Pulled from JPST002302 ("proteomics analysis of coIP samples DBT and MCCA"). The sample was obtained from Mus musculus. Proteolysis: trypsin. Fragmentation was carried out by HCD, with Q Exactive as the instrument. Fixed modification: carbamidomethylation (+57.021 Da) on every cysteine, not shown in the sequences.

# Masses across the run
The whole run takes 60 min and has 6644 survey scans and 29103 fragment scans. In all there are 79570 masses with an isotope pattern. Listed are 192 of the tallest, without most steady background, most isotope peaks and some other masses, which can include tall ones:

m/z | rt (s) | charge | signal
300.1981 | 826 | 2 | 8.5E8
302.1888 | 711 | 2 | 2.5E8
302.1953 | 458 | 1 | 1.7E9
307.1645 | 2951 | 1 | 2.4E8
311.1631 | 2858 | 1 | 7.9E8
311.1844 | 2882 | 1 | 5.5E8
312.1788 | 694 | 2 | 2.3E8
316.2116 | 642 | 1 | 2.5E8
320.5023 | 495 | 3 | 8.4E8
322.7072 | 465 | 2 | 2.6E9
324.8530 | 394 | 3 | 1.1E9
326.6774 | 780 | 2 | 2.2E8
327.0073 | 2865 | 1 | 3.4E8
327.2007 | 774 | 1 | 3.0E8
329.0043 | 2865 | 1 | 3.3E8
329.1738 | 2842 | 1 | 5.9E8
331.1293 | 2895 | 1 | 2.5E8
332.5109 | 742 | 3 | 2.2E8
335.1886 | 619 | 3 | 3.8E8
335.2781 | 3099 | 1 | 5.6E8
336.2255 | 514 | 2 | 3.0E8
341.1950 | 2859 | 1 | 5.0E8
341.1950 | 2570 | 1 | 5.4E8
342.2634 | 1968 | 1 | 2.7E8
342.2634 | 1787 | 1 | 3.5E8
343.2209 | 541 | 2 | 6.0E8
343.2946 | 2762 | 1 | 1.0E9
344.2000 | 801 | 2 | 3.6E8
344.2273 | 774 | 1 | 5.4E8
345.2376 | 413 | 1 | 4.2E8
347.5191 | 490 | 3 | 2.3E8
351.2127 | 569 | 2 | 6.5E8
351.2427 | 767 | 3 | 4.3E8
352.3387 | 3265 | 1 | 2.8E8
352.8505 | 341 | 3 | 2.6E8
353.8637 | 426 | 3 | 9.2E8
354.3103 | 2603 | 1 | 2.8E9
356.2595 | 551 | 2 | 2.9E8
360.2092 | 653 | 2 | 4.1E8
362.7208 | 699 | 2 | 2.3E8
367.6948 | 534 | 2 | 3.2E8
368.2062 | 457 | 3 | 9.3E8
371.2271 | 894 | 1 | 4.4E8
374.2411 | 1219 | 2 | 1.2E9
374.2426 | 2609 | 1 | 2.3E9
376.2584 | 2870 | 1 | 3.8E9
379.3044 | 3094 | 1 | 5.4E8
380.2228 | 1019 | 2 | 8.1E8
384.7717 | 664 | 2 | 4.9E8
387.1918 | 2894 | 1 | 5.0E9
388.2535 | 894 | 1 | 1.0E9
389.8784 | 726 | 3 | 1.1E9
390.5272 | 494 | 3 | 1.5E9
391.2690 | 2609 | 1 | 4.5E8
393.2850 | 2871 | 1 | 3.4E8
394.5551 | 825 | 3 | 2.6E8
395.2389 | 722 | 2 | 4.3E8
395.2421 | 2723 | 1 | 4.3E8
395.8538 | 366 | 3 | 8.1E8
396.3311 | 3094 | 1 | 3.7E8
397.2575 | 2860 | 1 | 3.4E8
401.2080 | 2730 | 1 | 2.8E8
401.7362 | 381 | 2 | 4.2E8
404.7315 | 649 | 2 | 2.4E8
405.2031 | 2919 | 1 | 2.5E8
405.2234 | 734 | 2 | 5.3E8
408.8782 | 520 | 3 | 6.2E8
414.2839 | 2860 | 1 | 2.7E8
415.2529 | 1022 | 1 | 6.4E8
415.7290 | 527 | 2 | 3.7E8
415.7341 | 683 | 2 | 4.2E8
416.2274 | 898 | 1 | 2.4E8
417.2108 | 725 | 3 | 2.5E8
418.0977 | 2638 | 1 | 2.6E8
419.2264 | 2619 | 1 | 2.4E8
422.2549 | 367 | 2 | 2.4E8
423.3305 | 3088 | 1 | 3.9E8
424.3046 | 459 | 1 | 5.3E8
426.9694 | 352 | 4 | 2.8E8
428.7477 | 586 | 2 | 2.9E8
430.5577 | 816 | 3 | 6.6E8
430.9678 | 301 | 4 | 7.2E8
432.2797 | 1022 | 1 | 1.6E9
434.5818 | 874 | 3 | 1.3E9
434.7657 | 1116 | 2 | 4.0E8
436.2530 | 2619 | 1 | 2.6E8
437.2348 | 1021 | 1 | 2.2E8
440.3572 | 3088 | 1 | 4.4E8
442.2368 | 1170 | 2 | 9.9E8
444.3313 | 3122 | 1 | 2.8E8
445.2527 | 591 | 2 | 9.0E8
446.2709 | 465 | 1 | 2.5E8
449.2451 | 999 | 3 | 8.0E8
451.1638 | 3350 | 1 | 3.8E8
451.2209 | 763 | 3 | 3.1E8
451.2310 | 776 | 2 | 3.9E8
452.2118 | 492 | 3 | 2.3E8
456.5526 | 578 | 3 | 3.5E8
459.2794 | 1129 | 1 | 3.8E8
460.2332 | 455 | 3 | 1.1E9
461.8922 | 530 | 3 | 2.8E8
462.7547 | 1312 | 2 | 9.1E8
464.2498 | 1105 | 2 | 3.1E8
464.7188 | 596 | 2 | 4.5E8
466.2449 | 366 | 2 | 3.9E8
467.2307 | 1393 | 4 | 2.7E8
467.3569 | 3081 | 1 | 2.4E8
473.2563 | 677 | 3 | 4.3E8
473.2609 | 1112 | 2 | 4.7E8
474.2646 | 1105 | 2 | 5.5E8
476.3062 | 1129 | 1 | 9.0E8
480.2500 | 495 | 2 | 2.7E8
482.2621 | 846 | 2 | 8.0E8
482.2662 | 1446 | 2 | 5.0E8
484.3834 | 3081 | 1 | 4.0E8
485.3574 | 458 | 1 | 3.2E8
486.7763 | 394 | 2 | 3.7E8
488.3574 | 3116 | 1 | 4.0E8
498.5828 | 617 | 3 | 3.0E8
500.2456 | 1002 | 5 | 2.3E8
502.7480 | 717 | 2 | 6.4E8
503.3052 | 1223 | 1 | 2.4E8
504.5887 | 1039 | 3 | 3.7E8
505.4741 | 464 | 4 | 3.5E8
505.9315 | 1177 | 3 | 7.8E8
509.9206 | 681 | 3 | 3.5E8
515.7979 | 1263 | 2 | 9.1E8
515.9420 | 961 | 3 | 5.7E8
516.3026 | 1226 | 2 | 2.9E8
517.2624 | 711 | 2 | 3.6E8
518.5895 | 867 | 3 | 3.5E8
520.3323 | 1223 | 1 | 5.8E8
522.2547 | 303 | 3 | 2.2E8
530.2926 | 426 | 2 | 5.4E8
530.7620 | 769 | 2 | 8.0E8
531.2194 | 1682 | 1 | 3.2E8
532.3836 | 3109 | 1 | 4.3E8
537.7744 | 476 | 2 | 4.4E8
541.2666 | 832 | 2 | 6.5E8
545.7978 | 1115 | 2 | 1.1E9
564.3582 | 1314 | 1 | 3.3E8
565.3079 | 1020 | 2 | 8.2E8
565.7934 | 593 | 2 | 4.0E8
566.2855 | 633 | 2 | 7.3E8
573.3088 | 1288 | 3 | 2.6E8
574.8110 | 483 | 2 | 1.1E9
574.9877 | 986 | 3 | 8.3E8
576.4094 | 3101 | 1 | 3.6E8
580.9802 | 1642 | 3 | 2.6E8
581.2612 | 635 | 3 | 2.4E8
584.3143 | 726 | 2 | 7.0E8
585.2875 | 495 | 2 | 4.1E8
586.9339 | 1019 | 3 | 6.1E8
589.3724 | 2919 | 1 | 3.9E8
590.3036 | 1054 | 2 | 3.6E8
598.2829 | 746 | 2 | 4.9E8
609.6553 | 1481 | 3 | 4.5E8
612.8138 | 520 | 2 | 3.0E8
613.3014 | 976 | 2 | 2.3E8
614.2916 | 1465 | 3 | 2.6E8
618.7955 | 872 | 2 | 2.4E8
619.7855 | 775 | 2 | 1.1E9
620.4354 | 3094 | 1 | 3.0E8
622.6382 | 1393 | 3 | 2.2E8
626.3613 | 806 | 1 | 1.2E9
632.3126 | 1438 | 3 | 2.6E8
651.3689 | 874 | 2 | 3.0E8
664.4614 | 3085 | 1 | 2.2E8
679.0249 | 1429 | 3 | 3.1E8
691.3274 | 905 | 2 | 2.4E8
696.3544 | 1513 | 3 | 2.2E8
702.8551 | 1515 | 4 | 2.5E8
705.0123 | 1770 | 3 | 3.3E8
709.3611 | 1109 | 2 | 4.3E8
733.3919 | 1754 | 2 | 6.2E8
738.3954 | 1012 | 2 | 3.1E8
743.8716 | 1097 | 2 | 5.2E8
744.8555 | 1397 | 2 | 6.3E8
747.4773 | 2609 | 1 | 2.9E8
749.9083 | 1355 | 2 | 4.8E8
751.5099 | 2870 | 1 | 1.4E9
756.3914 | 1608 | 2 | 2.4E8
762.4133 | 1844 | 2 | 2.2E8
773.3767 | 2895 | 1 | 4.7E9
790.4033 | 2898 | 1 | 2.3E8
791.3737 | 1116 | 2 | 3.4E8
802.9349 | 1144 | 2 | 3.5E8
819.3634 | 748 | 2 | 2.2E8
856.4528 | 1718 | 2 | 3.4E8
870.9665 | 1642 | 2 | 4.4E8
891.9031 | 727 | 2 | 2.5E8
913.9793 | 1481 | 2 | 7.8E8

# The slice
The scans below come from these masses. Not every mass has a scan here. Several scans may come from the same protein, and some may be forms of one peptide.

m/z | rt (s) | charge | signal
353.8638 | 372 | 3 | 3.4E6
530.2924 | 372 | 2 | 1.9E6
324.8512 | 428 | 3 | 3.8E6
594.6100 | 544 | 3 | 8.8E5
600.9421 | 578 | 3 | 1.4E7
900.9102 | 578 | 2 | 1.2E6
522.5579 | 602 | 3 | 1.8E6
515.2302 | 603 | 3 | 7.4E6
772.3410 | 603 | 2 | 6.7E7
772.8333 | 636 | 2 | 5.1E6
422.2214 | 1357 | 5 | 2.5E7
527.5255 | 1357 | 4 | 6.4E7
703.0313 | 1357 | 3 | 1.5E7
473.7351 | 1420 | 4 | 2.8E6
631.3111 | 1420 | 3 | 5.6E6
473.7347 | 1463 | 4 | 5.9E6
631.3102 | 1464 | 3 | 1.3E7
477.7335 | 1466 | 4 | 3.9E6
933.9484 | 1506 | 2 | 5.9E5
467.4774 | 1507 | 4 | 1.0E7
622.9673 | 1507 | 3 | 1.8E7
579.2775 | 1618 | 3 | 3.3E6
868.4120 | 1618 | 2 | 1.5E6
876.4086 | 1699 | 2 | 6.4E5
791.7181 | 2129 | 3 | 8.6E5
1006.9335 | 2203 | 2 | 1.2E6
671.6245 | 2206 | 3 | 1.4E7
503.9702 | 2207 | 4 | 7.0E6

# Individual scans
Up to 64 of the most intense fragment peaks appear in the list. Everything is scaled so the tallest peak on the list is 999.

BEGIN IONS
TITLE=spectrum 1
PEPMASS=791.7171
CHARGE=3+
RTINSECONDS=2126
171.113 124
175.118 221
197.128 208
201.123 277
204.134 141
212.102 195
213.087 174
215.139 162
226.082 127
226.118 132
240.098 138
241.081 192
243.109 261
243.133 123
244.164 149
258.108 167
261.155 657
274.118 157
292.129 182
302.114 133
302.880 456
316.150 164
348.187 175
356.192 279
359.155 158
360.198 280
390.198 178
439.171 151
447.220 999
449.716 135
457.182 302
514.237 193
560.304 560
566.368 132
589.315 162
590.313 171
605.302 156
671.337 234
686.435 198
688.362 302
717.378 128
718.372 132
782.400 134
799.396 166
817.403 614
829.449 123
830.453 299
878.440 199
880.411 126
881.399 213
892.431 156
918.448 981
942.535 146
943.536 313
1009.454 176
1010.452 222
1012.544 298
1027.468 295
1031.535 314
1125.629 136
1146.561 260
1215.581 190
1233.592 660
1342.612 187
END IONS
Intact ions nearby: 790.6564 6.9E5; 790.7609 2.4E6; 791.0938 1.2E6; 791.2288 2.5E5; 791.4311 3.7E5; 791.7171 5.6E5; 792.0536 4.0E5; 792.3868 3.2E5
Interpreted peaks: no assignments
Candidates, best first: no confident match

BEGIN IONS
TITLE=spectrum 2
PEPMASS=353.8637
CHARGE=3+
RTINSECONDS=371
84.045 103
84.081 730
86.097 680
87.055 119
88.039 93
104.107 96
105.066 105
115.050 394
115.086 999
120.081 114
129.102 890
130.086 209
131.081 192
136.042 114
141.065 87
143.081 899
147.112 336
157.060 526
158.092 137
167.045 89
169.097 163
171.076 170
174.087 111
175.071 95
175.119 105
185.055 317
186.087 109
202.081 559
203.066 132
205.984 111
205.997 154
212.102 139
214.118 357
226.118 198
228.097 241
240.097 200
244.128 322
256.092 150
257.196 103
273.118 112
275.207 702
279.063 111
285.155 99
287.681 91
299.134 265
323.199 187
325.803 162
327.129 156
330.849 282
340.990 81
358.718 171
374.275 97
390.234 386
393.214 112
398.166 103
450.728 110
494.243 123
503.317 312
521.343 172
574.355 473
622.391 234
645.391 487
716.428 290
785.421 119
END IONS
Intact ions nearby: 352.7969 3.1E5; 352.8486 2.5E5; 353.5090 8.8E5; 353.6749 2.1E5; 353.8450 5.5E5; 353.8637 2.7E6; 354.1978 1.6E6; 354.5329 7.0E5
Interpreted peaks: 84.08 [imm(K-NH3)] | 86.10 [imm(L/I)] | 87.06 [imm(N)] | 88.04 [imm(D)] | 129.10 [y1-H2O] | 130.09 [y1-NH3] | 147.11 [y1] | 174.09 [a2] | 185.06 [b2-NH3] | 202.08 [b2] | 214.12 [int(AAA)] | 256.09 [b3-NH3] | 257.20 [y2-H2O] | 273.12 [b3] | 275.21 [y2] | 285.16 [int(AAAA)] | 287.68 [y5++] | 323.20 [y6++] | 327.13 [b4-NH3] | 358.72 [y7++] | 390.23 [y3] | 398.17 [b5-NH3] | 503.32 [y4] | 574.36 [y5] | 645.39 [y6] | 716.43 [y7]
Candidates, best first:
1) SNAAAAALDKK [99%]

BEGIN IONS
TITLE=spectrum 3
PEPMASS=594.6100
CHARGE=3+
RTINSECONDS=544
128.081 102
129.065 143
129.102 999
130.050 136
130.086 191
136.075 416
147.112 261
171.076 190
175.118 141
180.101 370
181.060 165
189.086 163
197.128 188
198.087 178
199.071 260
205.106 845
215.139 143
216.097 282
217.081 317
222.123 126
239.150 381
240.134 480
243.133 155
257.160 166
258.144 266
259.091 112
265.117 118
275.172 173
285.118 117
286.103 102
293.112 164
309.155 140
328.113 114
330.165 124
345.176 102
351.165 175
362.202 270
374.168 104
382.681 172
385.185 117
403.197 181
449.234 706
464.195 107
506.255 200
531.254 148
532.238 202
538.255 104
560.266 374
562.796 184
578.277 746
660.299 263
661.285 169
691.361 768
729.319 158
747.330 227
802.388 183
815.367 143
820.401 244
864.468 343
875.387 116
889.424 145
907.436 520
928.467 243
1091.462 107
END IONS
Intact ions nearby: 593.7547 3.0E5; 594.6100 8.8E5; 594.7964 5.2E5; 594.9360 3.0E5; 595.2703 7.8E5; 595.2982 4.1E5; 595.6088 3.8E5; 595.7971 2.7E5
Interpreted peaks: 129.10 [y1-H2O] | 130.09 [y1-NH3] | 136.08 [imm(Y)] | 147.11 [y1] | 171.08 [int(ES(-h2o)-CO)] | 181.06 [int(ES(-h2o)-H2O)] | 189.09 [int(SE-CO)] | 198.09 [int(S(-h2o)Q)] | 199.07 [int(ES(-h2o))] | 215.14 [int(EL-CO)] | 216.10 [int(QS)] | 217.08 [int(SE)] | 239.15 [b2-H2O] | 240.13 [b2-NH3] | 243.13 [int(EL)] | 257.16 [b2] | 258.14 [y2-NH3] | 259.09 [int(EE)] | 265.12 [int(YE-CO)] | 275.17 [y2] | 285.12 [int(S(-h2o)QS)] | 293.11 [int(YE)] | 328.11 [int(EES(-h2o))] | 330.17 [int(SEL)] | 345.18 [y3-NH3] | 362.20 [y3] | 374.17 [b6++] | 403.20 [b3-NH3] | 449.23 [y4] | 531.25 [b4-H2O] | 532.24 [b4-NH3] | 560.27 [y5-H2O] | 578.28 [y5] | 660.30 [b5-H2O] | 661.29 [b5-NH3] | 691.36 [y6] | 729.32 [b6-H2O] | 747.33 [b6] | 802.39 [y7-H2O] | 820.40 [y7] | 875.39 [b7] | 889.42 [y8-H2O] | 907.44 [y8] | 1091.46 [b9]
Candidates, best first:
1) QKYEES(-h2o)QSELESSQK [70%]
2) QKYEE(-h2o)SQSELESSQK [15%]
3) other [15%]
Too few site-determining ions to place the modification firmly.

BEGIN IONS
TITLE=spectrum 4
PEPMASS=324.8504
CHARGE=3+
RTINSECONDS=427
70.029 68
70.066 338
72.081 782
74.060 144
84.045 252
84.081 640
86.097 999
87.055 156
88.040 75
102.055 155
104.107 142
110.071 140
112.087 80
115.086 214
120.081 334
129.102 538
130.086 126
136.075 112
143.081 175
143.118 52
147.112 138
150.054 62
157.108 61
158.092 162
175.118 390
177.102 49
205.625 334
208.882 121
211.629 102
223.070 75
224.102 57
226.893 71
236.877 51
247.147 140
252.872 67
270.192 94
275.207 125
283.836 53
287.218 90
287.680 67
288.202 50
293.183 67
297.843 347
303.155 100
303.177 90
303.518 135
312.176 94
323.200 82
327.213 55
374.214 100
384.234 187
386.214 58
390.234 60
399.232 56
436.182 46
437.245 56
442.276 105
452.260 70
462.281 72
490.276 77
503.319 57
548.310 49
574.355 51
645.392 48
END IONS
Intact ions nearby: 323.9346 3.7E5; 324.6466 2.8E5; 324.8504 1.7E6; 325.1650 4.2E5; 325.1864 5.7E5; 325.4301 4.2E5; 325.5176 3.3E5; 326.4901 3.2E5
Compared with scan 2, this peptide measures about 87.04 Da lighter. The peaks in common include scan 2's y1, y2, y3, y4, y5, y5++, y6 and y6++.
Interpreted peaks: 74.06 [y1++] | 84.08 [imm(K-NH3)] | 86.10 [imm(L/I)] | 87.06 [a1] | 88.04 [imm(D)] | 129.10 [y1-H2O] | 130.09 [y1-NH3] | 147.11 [y1] | 158.09 [a2] | 275.21 [y2] | 287.68 [y5++] | 323.20 [y6++] | 390.23 [y3] | 503.32 [y4] | 574.36 [y5] | 645.39 [y6]
Candidates, best first:
1) NAAAAALDKK [75%]
2) other [25%]

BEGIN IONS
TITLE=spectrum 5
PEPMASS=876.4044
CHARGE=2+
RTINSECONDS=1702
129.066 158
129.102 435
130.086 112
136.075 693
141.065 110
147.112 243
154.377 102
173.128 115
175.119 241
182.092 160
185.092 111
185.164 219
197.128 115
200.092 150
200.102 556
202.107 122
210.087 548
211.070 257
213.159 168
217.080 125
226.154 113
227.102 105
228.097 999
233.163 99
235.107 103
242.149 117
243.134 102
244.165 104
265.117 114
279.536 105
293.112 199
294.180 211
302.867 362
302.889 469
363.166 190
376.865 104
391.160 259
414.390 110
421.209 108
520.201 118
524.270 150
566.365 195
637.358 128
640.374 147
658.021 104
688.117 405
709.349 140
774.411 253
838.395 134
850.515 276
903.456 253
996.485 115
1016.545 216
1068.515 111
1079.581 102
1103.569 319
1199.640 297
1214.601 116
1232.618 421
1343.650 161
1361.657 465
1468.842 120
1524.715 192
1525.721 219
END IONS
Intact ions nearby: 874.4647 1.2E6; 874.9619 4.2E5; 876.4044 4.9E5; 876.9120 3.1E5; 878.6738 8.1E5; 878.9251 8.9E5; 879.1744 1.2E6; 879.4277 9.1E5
Interpreted peaks: 129.07 [a1] | 129.10 [y1-H2O] | 130.09 [y1-NH3] | 136.08 [imm(Y)] | 147.11 [y1] | 200.10 [a2] | 210.09 [b2-H2O] | 211.07 [b2-NH3] | 217.08 [int(ES)] | 228.10 [b2] | 235.11 [int(AY)] | 243.13 [int(LE)] | 265.12 [int(YE-CO)] | 293.11 [int(YE)] | 294.18 [y2] | 363.17 [a3] | 391.16 [b3] | 520.20 [b4] | 524.27 [y4] | 637.36 [y5] | 774.41 [y6] | 903.46 [y7] | 1016.55 [y8] | 1103.57 [y9] | 1214.60 [y10-H2O] | 1232.62 [y10] | 1343.65 [y11-H2O] | 1361.66 [y11] | 1524.72 [y12] | 1525.72 [y12 13C]
Candidates, best first:
1) (ac)-NAYEESLEHLETFK [80%]
2) other [20%]

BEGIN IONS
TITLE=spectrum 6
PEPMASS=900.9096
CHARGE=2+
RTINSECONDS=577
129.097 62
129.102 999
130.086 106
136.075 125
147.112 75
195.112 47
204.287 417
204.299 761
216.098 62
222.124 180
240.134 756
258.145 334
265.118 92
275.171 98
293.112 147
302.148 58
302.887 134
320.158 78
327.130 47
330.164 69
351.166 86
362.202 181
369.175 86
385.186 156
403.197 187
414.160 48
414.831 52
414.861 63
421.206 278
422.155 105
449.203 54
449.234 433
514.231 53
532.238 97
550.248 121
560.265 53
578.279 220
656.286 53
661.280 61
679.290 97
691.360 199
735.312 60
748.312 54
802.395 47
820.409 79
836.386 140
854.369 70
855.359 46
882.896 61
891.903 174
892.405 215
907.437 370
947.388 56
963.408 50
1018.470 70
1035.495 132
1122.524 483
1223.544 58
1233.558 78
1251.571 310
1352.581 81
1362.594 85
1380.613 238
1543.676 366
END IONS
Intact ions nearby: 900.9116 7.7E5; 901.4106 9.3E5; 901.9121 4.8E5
Interpreted peaks: 129.10 [y1-H2O] | 130.09 [y1-NH3] | 136.08 [imm(Y)] | 147.11 [y1] | 216.10 [int(SQ)] | 240.13 [b2-H2O] | 258.15 [b2] | 265.12 [int(YE-CO)] | 275.17 [y2] | 293.11 [int(YE)] | 330.16 [int(SEL)] | 362.20 [y3] | 403.20 [b3-H2O] | 421.21 [b3] | 422.16 [int(YEE)] | 449.23 [y4] | 532.24 [b4-H2O] | 550.25 [b4] | 560.27 [y5-H2O] | 578.28 [y5] | 661.28 [b5-H2O] | 679.29 [b5] | 691.36 [y6] | 748.31 [b6-H2O] | 802.40 [y7-H2O] | 820.41 [y7] | 836.39 [y14++] | 891.90 [precursor-H2O++] | 892.41 [precursor-NH3++] | 907.44 [y8] | 963.41 [b8-H2O] | 1018.47 [y9-NH3] | 1035.50 [y9] | 1122.52 [y10] | 1223.54 [b10] | 1233.56 [y11-H2O] | 1251.57 [y11] | 1352.58 [b11] | 1362.59 [y12-H2O] | 1380.61 [y12] | 1543.68 [y13]
Candidates, best first:
1) Q(deam)KYEESQSELESSQK [99%]

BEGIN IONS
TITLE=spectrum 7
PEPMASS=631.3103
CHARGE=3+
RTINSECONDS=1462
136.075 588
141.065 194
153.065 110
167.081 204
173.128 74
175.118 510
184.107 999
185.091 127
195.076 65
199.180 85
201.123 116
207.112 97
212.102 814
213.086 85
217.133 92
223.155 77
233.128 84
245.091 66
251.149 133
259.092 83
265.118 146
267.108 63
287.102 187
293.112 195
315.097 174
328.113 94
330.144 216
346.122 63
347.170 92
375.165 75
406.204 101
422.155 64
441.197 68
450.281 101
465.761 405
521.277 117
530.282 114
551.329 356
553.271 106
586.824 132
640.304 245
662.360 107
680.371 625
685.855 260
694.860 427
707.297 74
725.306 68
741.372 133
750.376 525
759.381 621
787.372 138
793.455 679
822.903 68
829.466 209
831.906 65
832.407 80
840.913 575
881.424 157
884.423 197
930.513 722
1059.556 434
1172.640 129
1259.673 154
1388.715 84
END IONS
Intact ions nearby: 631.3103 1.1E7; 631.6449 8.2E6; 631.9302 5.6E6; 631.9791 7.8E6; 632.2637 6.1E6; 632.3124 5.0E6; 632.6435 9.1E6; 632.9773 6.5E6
Interpreted peaks: 136.08 [imm(Y)] | 141.07 [b1] | 173.13 [int(SL-CO)] | 175.12 [y1] | 184.11 [a2] | 195.08 [b2-NH3] | 201.12 [int(SL)] | 212.10 [b2] | 217.13 [y3-NH3++] | 223.16 [int(HL-CO)] | 251.15 [int(HL)] | 259.09 [int(EE)] | 265.12 [int(YE-CO)] | 267.11 [int(EH)] | 293.11 [int(YE)] | 328.11 [int(EES-H2O)] | 346.12 [int(EES)] | 347.17 [a3] | 375.17 [b3] | 422.16 [int(YEE)] | 450.28 [y3] | 465.76 [y7++] | 521.28 [y8-H2O++] | 530.28 [y8++] | 551.33 [y4] | 586.82 [y9++] | 662.36 [y5-H2O] | 680.37 [y5] | 685.86 [y11-H2O++] | 694.86 [y11++] | 750.38 [y12-H2O++] | 759.38 [y12++] | 793.46 [y6] | 831.91 [y13-H2O++] | 832.41 [y13-NH3++] | 840.91 [y13++] | 930.51 [y7] | 1059.56 [y8] | 1172.64 [y9] | 1259.67 [y10] | 1388.72 [y11]
Candidates, best first:
1) (+26)-NAYEESLEHLETFKR [85%]
2) other [15%]

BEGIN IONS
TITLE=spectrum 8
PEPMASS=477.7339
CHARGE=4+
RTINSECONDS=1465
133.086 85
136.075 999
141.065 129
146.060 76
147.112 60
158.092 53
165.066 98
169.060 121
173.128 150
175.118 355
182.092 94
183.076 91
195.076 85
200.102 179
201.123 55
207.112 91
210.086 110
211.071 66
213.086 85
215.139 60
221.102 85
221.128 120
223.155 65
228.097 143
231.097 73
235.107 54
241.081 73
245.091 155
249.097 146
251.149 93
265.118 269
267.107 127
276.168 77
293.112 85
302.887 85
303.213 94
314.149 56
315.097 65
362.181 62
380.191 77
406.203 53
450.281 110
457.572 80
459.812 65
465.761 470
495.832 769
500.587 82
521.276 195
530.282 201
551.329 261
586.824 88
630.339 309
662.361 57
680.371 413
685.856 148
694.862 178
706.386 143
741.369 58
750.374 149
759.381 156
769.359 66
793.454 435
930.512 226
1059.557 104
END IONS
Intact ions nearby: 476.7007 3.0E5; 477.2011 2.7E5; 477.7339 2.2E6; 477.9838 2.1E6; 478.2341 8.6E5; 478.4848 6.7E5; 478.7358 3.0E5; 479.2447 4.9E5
Compared with scan 7, this peptide measures about 16.00 Da heavier. Recurring here: that scan's y6, y7, y7++, y8, y8++, y9++, y11++ and y12++. Moved by the same mass: that scan's b2 to 228.10.
Interpreted peaks: 136.08 [imm(Y)] | 158.09 [y1-NH3] | 173.13 [int(SL-CO)] | 175.12 [y1] | 200.10 [a2] | 201.12 [int(SL)] | 207.11 [int(AY-CO)] | 210.09 [b2-H2O] | 211.07 [b2-NH3] | 213.09 [int(ET-H2O)] | 223.16 [int(HL-CO)] | 228.10 [b2] | 231.10 [int(ET)] | 235.11 [int(AY)] | 249.10 [int(EH-H2O)] | 251.15 [int(HL)] | 265.12 [int(YE-CO)] | 267.11 [int(EH)] | 276.17 [y4++] | 293.11 [int(YE)] | 303.21 [y2] | 362.18 [int(LEH-H2O)] | 380.19 [int(LEH)] | 450.28 [y3] | 465.76 [y7++] | 521.28 [y8-H2O++] | 530.28 [y8++] | 551.33 [y4] | 586.82 [y9++] | 630.34 [y10++] | 662.36 [y5-H2O] | 680.37 [y5] | 685.86 [y11-H2O++] | 694.86 [y11++] | 750.37 [y12-H2O++] | 759.38 [y12++] | 793.45 [y6] | 930.51 [y7] | 1059.56 [y8]
Candidates, best first:
1) (ac)-NAYEESLEHLETFKR [75%]
2) other [25%]

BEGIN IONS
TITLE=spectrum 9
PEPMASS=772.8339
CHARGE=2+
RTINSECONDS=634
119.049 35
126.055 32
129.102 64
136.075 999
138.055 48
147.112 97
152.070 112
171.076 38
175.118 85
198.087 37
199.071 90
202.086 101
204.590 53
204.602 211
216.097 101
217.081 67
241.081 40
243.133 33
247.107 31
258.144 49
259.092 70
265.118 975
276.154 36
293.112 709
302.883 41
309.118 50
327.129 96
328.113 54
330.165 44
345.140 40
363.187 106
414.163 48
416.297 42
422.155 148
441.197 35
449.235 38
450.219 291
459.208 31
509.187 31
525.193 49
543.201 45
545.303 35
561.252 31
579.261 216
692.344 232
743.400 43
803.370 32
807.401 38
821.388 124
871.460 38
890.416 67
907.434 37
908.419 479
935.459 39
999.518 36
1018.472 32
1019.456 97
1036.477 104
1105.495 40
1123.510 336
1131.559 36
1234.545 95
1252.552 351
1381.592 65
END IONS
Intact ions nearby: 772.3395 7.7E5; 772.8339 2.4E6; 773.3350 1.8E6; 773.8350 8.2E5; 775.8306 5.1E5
Interpreted peaks: 129.10 [y1-H2O] | 136.08 [imm(Y)] | 147.11 [y1] | 198.09 [int(SQ-H2O)] | 199.07 [int(ES-H2O)] | 216.10 [int(SQ)] | 217.08 [int(ES)] | 241.08 [int(EE-H2O)] | 243.13 [int(EL)] | 258.14 [y2-H2O] | 259.09 [int(EE)] | 265.12 [a2] | 276.15 [y2] | 293.11 [b2] | 327.13 [int(ESQ-H2O)] | 330.17 [int(SEL)] | 345.14 [int(ESQ)] | 363.19 [y3] | 422.16 [b3] | 450.22 [y4] | 459.21 [int(SELE)] | 509.19 [b4] | 561.25 [y5-H2O] | 579.26 [y5] | 692.34 [y6] | 803.37 [y7-H2O] | 821.39 [y7] | 890.42 [y8-H2O] | 908.42 [y8] | 1018.47 [y9-H2O] | 1019.46 [y9-NH3] | 1036.48 [y9] | 1105.50 [y10-H2O] | 1123.51 [y10] | 1234.55 [y11-H2O] | 1252.55 [y11] | 1381.59 [y12]
Candidates, best first:
1) YEESQSELESSQ(deam)K [99%]

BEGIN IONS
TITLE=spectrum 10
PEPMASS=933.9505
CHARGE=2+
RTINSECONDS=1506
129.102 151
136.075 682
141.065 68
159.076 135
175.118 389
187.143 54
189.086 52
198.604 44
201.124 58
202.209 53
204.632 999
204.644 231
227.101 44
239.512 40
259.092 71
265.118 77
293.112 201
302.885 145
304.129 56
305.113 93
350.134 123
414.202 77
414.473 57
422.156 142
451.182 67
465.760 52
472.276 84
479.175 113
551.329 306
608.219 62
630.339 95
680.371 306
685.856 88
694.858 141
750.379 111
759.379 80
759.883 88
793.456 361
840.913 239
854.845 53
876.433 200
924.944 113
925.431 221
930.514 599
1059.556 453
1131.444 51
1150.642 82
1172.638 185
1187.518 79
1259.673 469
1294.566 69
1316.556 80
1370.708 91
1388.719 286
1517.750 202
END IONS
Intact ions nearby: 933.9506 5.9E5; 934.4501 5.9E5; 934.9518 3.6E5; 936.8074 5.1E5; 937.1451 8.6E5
Compared with scan 7, the neutral mass is about 25.02 Da lighter. Recurring here: that scan's y7++, y8, y9, y10, y11, y11++, y12++ and y13++. Moved by the same mass: scan 7's b3 to 350.13.
Interpreted peaks: 136.08 [imm(Y)] | 159.08 [a2] | 175.12 [y1] | 201.12 [int(SL)] | 259.09 [int(EE)] | 265.12 [int(YE-CO)] | 293.11 [int(YE)] | 350.13 [b3] | 422.16 [int(YEE)] | 451.18 [a4] | 465.76 [y7++] | 479.18 [b4] | 551.33 [y4] | 608.22 [b5] | 630.34 [y10++] | 680.37 [y5] | 685.86 [y11-H2O++] | 694.86 [y11++] | 750.38 [y12-H2O++] | 759.38 [y12++] | 759.88 [y12++ 13C] | 793.46 [y6] | 840.91 [y13++] | 876.43 [y14++] | 924.94 [precursor-H2O++] | 925.43 [precursor-NH3++] | 930.51 [y7] | 1059.56 [y8] | 1172.64 [y9] | 1187.52 [b10] | 1259.67 [y10] | 1316.56 [b11] | 1370.71 [y11-H2O] | 1388.72 [y11] | 1517.75 [y12]
Candidates, best first:
1) N(deam)AYEESLEHLETFKR [99%]

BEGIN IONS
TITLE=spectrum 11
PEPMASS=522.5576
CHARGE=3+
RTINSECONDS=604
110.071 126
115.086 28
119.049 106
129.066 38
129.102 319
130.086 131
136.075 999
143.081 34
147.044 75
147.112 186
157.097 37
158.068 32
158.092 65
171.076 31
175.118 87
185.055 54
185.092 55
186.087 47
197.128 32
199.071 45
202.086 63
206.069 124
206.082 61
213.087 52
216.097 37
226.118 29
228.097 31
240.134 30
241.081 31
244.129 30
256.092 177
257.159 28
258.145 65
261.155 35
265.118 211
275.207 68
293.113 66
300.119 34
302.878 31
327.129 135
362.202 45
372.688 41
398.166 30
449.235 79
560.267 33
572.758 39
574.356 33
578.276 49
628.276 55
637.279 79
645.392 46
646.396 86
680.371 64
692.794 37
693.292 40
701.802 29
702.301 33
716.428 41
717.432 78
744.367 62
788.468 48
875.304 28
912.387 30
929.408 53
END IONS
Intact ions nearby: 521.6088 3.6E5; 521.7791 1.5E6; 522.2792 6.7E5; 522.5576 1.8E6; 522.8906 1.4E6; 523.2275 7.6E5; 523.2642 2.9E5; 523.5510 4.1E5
Relative to scan 9, this peptide measures about 21.00 Da heavier. Recurring here: scan 9's b2 and y1. Shifted by that mass: that scan's y8 to 929.41.
Interpreted peaks: 129.10 [y1-H2O] | 130.09 [y1-NH3] | 136.08 [imm(Y)] | 147.11 [y1] | 216.10 [int(SQ)] | 257.16 [y2-H2O] | 258.15 [y2-NH3] | 265.12 [a2] | 293.11 [b2] | 362.20 [y3] | 449.24 [y4] | 560.27 [y5-H2O] | 572.76 [y10++] | 578.28 [y5] | 628.28 [y11-H2O++] | 637.28 [y11++] | 692.79 [y12-H2O++] | 693.29 [y12-NH3++] | 701.80 [y12++] | 702.30 [y12++ 13C] | 875.30 [b7] | 912.39 [y8-NH3] | 929.41 [y8]
Candidates, best first:
1) YEESQSELESSQK with a sodium ion in place of a proton (+21.982 Da); the site is not settled [90%]

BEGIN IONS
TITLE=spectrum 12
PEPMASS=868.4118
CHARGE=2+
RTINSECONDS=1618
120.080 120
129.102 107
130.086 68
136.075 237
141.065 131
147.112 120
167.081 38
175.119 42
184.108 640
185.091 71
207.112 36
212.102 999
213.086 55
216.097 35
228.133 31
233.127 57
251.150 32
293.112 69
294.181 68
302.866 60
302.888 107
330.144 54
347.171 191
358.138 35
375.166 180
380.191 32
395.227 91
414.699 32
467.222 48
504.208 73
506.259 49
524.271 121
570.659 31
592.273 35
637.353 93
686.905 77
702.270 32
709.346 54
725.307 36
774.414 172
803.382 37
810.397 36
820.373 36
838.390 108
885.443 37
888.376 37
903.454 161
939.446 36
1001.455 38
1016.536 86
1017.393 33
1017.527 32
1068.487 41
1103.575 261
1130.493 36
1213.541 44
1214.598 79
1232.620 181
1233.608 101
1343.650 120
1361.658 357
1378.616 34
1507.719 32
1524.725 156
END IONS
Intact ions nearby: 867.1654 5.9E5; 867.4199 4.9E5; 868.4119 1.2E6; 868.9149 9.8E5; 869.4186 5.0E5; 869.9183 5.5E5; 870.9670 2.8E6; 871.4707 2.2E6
Compared with scan 7, this peptide measures about 156.10 Da lighter. Shared peaks include that scan's b1, b2 and b3. Moved by the same mass: scan 7's y3 to 294.18 (y2 here), y4 to 395.23 (y3 here), y5 to 524.27 (y4 here), y6 to 637.35 (y5 here), y7 to 774.41 (y6 here).
Interpreted peaks: 120.08 [imm(F)] | 129.10 [y1-H2O] | 130.09 [y1-NH3] | 136.08 [imm(Y)] | 141.07 [b1] | 147.11 [y1] | 184.11 [a2] | 212.10 [b2] | 251.15 [int(HL)] | 293.11 [int(YE)] | 294.18 [y2] | 347.17 [a3] | 358.14 [b3-NH3] | 375.17 [b3] | 380.19 [int(LEH)] | 395.23 [y3] | 467.22 [int(SLEH)] | 504.21 [b4] | 506.26 [y4-H2O] | 524.27 [y4] | 637.35 [y5] | 702.27 [b6-H2O] | 774.41 [y6] | 885.44 [y7-H2O] | 903.45 [y7] | 1016.54 [y8] | 1103.58 [y9] | 1214.60 [y10-H2O] | 1232.62 [y10] | 1343.65 [y11-H2O] | 1361.66 [y11] | 1524.73 [y12]
Candidates, best first:
1) (+26)-NAYEESLEHLETFK [90%]

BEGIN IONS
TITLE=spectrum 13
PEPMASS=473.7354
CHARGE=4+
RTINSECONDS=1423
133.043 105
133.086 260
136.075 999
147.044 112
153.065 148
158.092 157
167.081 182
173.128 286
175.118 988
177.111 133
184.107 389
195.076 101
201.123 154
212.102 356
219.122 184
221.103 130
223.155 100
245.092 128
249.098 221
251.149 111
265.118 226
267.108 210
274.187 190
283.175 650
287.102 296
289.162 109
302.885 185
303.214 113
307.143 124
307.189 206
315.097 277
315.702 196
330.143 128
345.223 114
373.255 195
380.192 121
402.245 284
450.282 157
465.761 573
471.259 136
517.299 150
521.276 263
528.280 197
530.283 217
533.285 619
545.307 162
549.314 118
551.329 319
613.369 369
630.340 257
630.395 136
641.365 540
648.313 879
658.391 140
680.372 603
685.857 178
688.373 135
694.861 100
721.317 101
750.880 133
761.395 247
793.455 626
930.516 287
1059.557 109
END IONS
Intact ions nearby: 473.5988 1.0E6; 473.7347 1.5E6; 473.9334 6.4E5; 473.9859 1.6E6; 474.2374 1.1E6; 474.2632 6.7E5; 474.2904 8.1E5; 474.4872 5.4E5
The same neutral mass as scan 7, at another charge. Shared peaks include that scan's y4, y5, y6, y7, y7++, y8, y8++ and y11++.
Interpreted peaks: 136.08 [imm(Y)] | 158.09 [y1-NH3] | 173.13 [int(SL-CO)] | 175.12 [y1] | 184.11 [a2] | 195.08 [b2-NH3] | 201.12 [int(SL)] | 212.10 [b2] | 223.16 [int(HL-CO)] | 249.10 [int(EH-H2O)] | 251.15 [int(HL)] | 267.11 [int(EH)] | 303.21 [y2] | 380.19 [y12++++] | 450.28 [y3] | 465.76 [y7++] | 521.28 [y8-H2O++] | 530.28 [y8++] | 551.33 [y4] | 630.34 [y10++] | 680.37 [y5] | 685.86 [y11-H2O++] | 694.86 [y11++] | 793.46 [y6] | 930.52 [y7] | 1059.56 [y8]
Candidates, best first:
1) (+26)-NAYEESLEHLETFKR [85%]
2) other [15%]

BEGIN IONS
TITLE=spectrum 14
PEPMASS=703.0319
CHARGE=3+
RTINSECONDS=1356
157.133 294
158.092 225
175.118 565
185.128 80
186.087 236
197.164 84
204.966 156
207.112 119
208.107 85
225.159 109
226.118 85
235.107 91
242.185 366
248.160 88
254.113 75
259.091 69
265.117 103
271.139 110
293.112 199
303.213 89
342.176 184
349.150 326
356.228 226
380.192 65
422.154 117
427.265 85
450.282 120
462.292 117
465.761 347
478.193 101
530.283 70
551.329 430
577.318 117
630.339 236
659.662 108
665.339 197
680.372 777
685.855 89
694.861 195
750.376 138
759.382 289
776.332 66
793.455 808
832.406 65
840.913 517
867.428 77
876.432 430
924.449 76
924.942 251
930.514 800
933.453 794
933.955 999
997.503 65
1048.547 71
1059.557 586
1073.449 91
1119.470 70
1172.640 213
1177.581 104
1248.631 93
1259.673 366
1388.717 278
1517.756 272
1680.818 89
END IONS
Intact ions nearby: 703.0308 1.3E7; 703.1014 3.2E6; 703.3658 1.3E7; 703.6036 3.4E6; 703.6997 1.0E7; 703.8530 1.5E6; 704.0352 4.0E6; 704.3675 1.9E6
Relative to scan 13, the neutral mass is about 215.16 Da heavier. Recurring here: that scan's y5, y6, y7, y7++, y8, y8++, y10++ and y11++. Shifted by that mass: scan 13's b2 to 427.27 (b4 here).
Interpreted peaks: 158.09 [y1-NH3] | 175.12 [y1] | 186.09 [int(NA)] | 207.11 [int(AY-CO)] | 225.16 [b2-NH3] | 235.11 [int(AY)] | 242.19 [b2] | 259.09 [int(EE)] | 265.12 [int(YE-CO)] | 293.11 [int(YE)] | 303.21 [y2] | 349.15 [int(NAY)] | 356.23 [b3] | 380.19 [int(LEH)] | 422.15 [int(YEE)] | 427.27 [b4] | 450.28 [y3] | 465.76 [y7++] | 478.19 [int(NAYE)] | 530.28 [y8++] | 551.33 [y4] | 630.34 [y10++] | 665.34 [y16+++] | 680.37 [y5] | 685.86 [y11-H2O++] | 694.86 [y11++] | 750.38 [y12-H2O++] | 759.38 [y12++] | 793.46 [y6] | 832.41 [y13-NH3++] | 840.91 [y13++] | 867.43 [y14-H2O++] | 876.43 [y14++] | 924.45 [y15-H2O++] | 924.94 [y15-NH3++] | 930.51 [y7] | 933.45 [y15++] | 933.96 [y15++ 13C] | 997.50 [y16++] | 1059.56 [y8] | 1172.64 [y9] | 1177.58 [b10] | 1259.67 [y10] | 1388.72 [y11] | 1517.76 [y12] | 1680.82 [y13]
Candidates, best first:
1) LKNAYEESLEHLETFKR [99%]

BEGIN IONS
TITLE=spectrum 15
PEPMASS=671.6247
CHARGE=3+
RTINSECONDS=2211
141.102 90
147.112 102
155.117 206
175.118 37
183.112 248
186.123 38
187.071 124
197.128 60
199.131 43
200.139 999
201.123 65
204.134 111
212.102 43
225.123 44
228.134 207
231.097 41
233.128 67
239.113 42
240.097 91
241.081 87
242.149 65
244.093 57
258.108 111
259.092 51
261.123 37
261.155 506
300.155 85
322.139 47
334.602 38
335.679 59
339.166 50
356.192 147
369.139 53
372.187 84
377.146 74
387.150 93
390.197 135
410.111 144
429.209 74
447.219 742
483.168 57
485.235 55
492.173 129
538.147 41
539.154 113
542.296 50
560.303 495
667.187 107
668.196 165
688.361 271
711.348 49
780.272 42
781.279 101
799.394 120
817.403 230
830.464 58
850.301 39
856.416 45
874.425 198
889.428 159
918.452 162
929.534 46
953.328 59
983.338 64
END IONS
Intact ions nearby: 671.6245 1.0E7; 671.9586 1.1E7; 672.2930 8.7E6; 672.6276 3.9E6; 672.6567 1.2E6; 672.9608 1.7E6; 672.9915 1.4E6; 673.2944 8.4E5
Interpreted peaks: 147.11 [y1] | 183.11 [int(IS-H2O)] | 186.12 [y2-H2O] | 187.07 [int(GE)] | 200.14 [a2] | 201.12 [int(IS)] | 204.13 [y2] | 228.13 [b2] | 231.10 [int(TE)] | 240.10 [int(QE-H2O)] | 242.15 [int(LQ)] | 244.09 [int(GEG)] | 258.11 [int(QE)] | 261.16 [y3] | 300.16 [int(LGE)] | 335.68 [y7-H2O++] | 339.17 [b3-NH3] | 356.19 [b3] | 372.19 [y4-H2O] | 390.20 [y4] | 429.21 [y5-H2O] | 447.22 [y5] | 485.24 [b4] | 542.30 [y6-H2O] | 560.30 [y6] | 667.19 [b5] | 688.36 [y7] | 780.27 [b6] | 799.39 [y8-H2O] | 817.40 [y8] | 918.45 [y9]
Candidates, best first:
1) NLQEEISDLTEQLGEGGK plus an iron(III) ion in place of three protons (+52.911 Da), site not determined [90%]

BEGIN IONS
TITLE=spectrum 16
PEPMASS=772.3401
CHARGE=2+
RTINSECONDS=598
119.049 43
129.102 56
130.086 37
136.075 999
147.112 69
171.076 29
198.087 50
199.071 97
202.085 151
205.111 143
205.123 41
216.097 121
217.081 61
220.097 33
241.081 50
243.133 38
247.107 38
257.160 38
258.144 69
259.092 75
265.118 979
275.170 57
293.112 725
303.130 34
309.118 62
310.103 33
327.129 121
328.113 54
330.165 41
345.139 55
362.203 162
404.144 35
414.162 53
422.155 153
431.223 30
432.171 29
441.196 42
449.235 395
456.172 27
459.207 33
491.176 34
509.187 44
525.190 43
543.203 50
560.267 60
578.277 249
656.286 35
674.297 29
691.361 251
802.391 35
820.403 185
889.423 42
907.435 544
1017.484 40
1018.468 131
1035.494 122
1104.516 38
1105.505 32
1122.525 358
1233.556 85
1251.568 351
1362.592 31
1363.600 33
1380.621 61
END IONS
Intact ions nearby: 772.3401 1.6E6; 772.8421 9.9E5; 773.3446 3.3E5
Compared with scan 9, the neutral mass is about 0.99 Da lighter. Shared peaks include that scan's b2, b3, b4 and y1. Shifted by that mass: scan 9's y2 to 275.17, y3 to 362.20, y4 to 449.24, y5 to 578.28, y6 to 691.36.
Interpreted peaks: 129.10 [y1-H2O] | 130.09 [y1-NH3] | 136.08 [imm(Y)] | 147.11 [y1] | 198.09 [int(SQ-H2O)] | 199.07 [int(ES-H2O)] | 216.10 [int(SQ)] | 217.08 [int(ES)] | 241.08 [int(EE-H2O)] | 243.13 [int(EL)] | 257.16 [y2-H2O] | 258.14 [y2-NH3] | 259.09 [int(EE)] | 265.12 [a2] | 275.17 [y2] | 293.11 [b2] | 303.13 [int(SQS)] | 327.13 [int(ESQ-H2O)] | 330.17 [int(SEL)] | 345.14 [int(ESQ)] | 362.20 [y3] | 404.14 [b3-H2O] | 422.16 [b3] | 431.22 [y4-H2O] | 432.17 [int(ESQS)] | 449.24 [y4] | 459.21 [int(SELE)] | 491.18 [b4-H2O] | 509.19 [b4] | 560.27 [y5-H2O] | 578.28 [y5] | 691.36 [y6] | 802.39 [y7-H2O] | 820.40 [y7] | 889.42 [y8-H2O] | 907.44 [y8] | 1017.48 [y9-H2O] | 1018.47 [y9-NH3] | 1035.49 [y9] | 1104.52 [y10-H2O] | 1105.51 [y10-NH3] | 1122.53 [y10] | 1233.56 [y11-H2O] | 1251.57 [y11] | 1362.59 [y12-H2O] | 1363.60 [y12-H2O 13C] | 1380.62 [y12]
Candidates, best first:
1) YEESQSELESSQK [99%]

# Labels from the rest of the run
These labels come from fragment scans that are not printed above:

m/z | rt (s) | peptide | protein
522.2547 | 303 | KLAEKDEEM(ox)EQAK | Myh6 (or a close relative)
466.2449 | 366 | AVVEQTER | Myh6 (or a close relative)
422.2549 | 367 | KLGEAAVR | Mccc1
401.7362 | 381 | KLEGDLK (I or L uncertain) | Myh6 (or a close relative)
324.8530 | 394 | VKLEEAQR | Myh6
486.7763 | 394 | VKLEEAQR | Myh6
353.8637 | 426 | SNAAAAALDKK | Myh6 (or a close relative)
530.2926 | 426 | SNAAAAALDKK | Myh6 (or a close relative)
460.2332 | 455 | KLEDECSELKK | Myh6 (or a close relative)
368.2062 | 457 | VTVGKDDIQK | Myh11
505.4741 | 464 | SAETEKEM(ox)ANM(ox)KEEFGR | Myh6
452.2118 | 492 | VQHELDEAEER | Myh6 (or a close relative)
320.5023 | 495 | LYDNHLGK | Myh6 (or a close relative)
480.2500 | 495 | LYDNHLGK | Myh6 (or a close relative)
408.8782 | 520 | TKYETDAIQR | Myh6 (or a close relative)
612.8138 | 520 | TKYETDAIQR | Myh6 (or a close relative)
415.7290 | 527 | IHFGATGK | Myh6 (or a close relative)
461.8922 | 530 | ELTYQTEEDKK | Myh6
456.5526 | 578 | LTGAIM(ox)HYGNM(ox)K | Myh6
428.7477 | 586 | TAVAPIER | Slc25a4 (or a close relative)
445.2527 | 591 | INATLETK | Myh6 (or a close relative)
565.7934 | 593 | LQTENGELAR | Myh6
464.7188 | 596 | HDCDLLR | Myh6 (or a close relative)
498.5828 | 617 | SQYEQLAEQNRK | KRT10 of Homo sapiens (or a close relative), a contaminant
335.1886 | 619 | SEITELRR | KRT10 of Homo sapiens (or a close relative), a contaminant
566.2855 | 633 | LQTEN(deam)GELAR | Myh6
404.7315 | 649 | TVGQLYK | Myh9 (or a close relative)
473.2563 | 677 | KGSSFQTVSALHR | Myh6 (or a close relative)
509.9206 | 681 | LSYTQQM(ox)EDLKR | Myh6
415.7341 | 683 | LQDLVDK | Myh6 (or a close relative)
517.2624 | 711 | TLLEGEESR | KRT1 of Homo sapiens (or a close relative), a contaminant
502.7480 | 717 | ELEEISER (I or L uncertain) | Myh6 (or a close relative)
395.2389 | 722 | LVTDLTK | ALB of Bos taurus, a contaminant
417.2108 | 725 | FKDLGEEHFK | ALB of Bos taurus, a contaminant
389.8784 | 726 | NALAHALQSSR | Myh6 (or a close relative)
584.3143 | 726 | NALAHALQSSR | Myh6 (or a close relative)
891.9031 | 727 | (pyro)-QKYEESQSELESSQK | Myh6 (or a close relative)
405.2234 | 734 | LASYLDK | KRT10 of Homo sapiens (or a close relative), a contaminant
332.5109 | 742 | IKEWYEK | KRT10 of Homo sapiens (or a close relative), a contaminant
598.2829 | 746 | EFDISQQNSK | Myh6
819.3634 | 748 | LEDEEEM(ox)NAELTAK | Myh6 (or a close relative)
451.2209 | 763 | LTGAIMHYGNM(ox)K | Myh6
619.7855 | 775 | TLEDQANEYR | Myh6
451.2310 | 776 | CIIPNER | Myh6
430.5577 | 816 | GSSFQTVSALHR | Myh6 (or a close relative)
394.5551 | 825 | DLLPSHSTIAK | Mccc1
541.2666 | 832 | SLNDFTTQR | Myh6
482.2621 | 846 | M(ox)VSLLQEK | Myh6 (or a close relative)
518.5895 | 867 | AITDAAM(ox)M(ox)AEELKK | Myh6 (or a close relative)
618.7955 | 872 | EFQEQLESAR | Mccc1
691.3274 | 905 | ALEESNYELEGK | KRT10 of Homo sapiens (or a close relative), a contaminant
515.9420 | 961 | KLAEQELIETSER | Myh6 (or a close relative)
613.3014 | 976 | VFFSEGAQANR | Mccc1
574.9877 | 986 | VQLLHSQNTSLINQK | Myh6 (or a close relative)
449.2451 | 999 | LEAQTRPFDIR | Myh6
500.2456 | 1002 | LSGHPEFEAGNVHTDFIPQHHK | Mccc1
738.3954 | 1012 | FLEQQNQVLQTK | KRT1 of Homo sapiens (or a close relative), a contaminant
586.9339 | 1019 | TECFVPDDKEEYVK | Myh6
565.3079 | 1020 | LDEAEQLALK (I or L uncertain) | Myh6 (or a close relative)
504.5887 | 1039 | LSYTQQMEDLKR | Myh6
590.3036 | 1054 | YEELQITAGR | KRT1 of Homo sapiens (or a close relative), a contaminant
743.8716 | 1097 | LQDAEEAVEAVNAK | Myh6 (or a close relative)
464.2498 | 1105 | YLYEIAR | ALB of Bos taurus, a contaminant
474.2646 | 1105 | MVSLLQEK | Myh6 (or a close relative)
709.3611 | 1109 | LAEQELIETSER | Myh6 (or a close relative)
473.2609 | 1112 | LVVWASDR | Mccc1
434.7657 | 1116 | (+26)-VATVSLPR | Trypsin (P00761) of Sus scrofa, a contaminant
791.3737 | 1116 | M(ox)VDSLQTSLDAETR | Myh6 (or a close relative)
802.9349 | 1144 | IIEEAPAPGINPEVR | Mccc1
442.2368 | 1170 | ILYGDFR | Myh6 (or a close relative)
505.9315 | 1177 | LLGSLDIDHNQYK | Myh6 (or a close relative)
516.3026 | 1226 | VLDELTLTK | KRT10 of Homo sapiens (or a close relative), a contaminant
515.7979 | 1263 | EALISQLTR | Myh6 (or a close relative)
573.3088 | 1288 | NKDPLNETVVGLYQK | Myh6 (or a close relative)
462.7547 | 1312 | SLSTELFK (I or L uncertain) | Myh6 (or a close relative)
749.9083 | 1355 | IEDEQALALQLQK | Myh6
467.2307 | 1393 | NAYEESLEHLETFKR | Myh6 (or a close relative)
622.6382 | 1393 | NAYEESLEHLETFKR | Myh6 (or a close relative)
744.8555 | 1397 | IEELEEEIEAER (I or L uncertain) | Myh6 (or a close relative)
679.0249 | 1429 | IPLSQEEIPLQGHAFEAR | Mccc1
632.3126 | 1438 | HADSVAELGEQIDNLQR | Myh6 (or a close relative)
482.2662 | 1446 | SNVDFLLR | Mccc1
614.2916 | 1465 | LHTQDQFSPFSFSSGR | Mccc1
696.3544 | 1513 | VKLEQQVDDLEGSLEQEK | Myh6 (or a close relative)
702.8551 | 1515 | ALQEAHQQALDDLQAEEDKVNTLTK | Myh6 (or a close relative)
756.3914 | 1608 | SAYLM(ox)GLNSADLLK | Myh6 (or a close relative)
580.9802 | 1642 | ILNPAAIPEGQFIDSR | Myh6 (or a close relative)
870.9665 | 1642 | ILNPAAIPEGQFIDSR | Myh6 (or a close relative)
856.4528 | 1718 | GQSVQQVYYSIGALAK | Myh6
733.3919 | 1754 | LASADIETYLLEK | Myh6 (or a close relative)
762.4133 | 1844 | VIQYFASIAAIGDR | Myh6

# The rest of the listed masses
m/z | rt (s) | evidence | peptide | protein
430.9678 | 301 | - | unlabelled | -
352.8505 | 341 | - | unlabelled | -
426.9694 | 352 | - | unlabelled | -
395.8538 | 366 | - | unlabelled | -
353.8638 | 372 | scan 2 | SNAAAAALDKK | Myh6 (or a close relative)
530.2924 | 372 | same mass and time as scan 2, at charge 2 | SNAAAAALDKK | Myh6 (or a close relative)
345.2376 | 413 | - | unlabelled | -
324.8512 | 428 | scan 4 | NAAAAALDKK (uncertain) | Myh6 (or a close relative), if the peptide is right
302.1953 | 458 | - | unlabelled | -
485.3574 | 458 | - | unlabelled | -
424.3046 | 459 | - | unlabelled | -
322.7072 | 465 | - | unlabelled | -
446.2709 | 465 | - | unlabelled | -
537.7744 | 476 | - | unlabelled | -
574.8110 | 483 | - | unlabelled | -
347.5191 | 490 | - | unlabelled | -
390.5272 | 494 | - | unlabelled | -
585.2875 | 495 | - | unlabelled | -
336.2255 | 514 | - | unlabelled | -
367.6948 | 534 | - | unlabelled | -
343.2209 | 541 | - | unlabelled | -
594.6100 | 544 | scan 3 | QKYEES(-h2o)QSELESSQK (site uncertain) | Myh6 (or a close relative)
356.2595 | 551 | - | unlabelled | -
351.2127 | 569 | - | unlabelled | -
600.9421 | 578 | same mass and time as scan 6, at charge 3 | Q(deam)KYEESQSELESSQK | Myh6 (or a close relative)
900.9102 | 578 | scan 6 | Q(deam)KYEESQSELESSQK | Myh6 (or a close relative)
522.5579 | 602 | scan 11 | YEESQSELESSQK plus a sodium ion in place of a proton (+21.982 Da), site not determined | Myh6 (or a close relative)
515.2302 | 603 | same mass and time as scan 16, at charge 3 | YEESQSELESSQK | Myh6 (or a close relative)
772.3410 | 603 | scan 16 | YEESQSELESSQK | Myh6 (or a close relative)
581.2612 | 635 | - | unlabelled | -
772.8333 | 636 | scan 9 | YEESQSELESSQ(deam)K | Myh6 (or a close relative)
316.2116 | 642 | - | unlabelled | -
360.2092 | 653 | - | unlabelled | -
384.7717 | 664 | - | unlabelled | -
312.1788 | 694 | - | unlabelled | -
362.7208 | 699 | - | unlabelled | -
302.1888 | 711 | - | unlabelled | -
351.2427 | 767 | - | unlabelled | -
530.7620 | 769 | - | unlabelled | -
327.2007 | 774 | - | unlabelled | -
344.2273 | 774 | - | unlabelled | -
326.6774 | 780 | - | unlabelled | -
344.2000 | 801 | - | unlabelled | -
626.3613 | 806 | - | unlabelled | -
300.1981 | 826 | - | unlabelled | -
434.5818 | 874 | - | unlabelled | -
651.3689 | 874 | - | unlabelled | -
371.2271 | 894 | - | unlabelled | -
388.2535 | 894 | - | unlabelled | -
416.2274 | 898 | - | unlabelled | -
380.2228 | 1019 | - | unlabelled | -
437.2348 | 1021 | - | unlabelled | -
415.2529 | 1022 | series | likely a PEG-type polymer or detergent, in a series with steps of C2H4O | -
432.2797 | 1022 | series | likely a PEG-type polymer or detergent, in a series with steps of C2H4O | -
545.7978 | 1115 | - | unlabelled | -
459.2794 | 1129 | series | likely a PEG-type polymer or detergent, in a series with steps of C2H4O | -
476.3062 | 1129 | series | likely a PEG-type polymer or detergent, in a series with steps of C2H4O | -
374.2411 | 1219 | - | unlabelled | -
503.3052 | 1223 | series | likely a PEG-type polymer or detergent, in a series with steps of C2H4O | -
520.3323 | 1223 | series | likely a PEG-type polymer or detergent, in a series with steps of C2H4O | -
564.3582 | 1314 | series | likely a PEG-type polymer or detergent, in a series with steps of C2H4O | -
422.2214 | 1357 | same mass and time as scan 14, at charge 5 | LKNAYEESLEHLETFKR | Myh6 (or a close relative)
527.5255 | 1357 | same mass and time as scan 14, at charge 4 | LKNAYEESLEHLETFKR | Myh6 (or a close relative)
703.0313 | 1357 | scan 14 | LKNAYEESLEHLETFKR | Myh6 (or a close relative)
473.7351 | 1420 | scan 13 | (+26)-NAYEESLEHLETFKR | Myh6 (or a close relative)
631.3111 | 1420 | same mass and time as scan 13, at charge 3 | (+26)-NAYEESLEHLETFKR | Myh6 (or a close relative)
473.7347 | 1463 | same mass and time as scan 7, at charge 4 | (+26)-NAYEESLEHLETFKR | Myh6 (or a close relative)
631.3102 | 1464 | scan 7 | (+26)-NAYEESLEHLETFKR | Myh6 (or a close relative)
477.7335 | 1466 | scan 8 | (ac)-NAYEESLEHLETFKR (uncertain) | Myh6 (or a close relative), if the peptide is right
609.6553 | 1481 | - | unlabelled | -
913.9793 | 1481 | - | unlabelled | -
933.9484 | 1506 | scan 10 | N(deam)AYEESLEHLETFKR | Myh6 (or a close relative)
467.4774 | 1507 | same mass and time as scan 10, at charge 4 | N(deam)AYEESLEHLETFKR | Myh6 (or a close relative)
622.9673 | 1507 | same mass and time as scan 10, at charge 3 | N(deam)AYEESLEHLETFKR | Myh6 (or a close relative)
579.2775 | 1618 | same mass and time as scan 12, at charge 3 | (+26)-NAYEESLEHLETFK | Myh6 (or a close relative)
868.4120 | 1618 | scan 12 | (+26)-NAYEESLEHLETFK | Myh6 (or a close relative)
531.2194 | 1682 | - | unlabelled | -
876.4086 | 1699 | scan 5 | (ac)-NAYEESLEHLETFK (uncertain) | Myh6 (or a close relative), if the peptide is right
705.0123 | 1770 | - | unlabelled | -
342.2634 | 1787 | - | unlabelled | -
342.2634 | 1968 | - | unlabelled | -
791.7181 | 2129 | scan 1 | unlabelled | -
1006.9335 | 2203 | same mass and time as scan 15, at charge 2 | NLQEEISDLTEQLGEGGK with an iron(III) ion in place of three protons (+52.911 Da); the site is not settled | Myh6
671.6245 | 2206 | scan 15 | NLQEEISDLTEQLGEGGK + an iron(III) ion in place of three protons (+52.911 Da) (site open) | Myh6
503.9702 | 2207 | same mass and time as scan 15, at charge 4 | NLQEEISDLTEQLGEGGK with an iron(III) ion in place of three protons (+52.911 Da); the site is not settled | Myh6
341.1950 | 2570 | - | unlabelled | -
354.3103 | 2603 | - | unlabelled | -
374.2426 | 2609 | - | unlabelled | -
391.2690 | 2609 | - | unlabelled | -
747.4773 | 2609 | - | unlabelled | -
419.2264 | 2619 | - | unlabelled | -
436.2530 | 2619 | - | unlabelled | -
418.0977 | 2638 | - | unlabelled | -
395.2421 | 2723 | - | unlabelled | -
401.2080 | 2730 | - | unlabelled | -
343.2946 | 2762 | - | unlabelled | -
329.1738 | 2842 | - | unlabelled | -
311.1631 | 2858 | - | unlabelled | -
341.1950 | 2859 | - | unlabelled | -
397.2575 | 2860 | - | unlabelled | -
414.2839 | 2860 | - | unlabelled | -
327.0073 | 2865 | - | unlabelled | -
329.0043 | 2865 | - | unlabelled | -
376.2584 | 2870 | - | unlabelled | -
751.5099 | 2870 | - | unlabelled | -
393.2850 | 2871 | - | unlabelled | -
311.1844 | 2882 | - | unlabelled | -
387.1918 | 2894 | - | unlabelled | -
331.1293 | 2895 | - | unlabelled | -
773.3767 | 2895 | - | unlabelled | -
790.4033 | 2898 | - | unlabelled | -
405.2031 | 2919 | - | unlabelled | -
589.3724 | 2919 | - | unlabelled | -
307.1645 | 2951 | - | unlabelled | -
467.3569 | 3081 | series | likely a PEG-type polymer or detergent, in a series with steps of C2H4O | -
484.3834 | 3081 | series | likely a PEG-type polymer or detergent, in a series with steps of C2H4O | -
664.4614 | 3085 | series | likely a PEG-type polymer or detergent, in a series with steps of C2H4O | -
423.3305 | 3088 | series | likely a PEG-type polymer or detergent, in a series with steps of C2H4O | -
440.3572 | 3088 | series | likely a PEG-type polymer or detergent, in a series with steps of C2H4O | -
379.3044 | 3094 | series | likely a PEG-type polymer or detergent, in a series with steps of C2H4O | -
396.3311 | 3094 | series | likely a PEG-type polymer or detergent, in a series with steps of C2H4O | -
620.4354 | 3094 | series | likely a PEG-type polymer or detergent, in a series with steps of C2H4O | -
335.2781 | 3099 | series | likely a PEG-type polymer or detergent, in a series with steps of C2H4O | -
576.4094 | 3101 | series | likely a PEG-type polymer or detergent, in a series with steps of C2H4O | -
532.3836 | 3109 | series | likely a PEG-type polymer or detergent, in a series with steps of C2H4O | -
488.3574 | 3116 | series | likely a PEG-type polymer or detergent, in a series with steps of C2H4O | -
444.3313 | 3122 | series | likely a PEG-type polymer or detergent, in a series with steps of C2H4O | -
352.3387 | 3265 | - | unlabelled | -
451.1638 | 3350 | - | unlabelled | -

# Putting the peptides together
- Scans 2, 3, 6, 7, 9, 10, 11, 12, 13, 14, 15 and 16: 7 peptides of Myosin-6 (Myh6, Q02566). These scans cover residues 1437-1447, 1460-1474, 1486-1502 and 1506-1523 of its 1938 residues. 6 of the peptides could also come from a close relative. Scans 4, 5 and 8 may belong here too.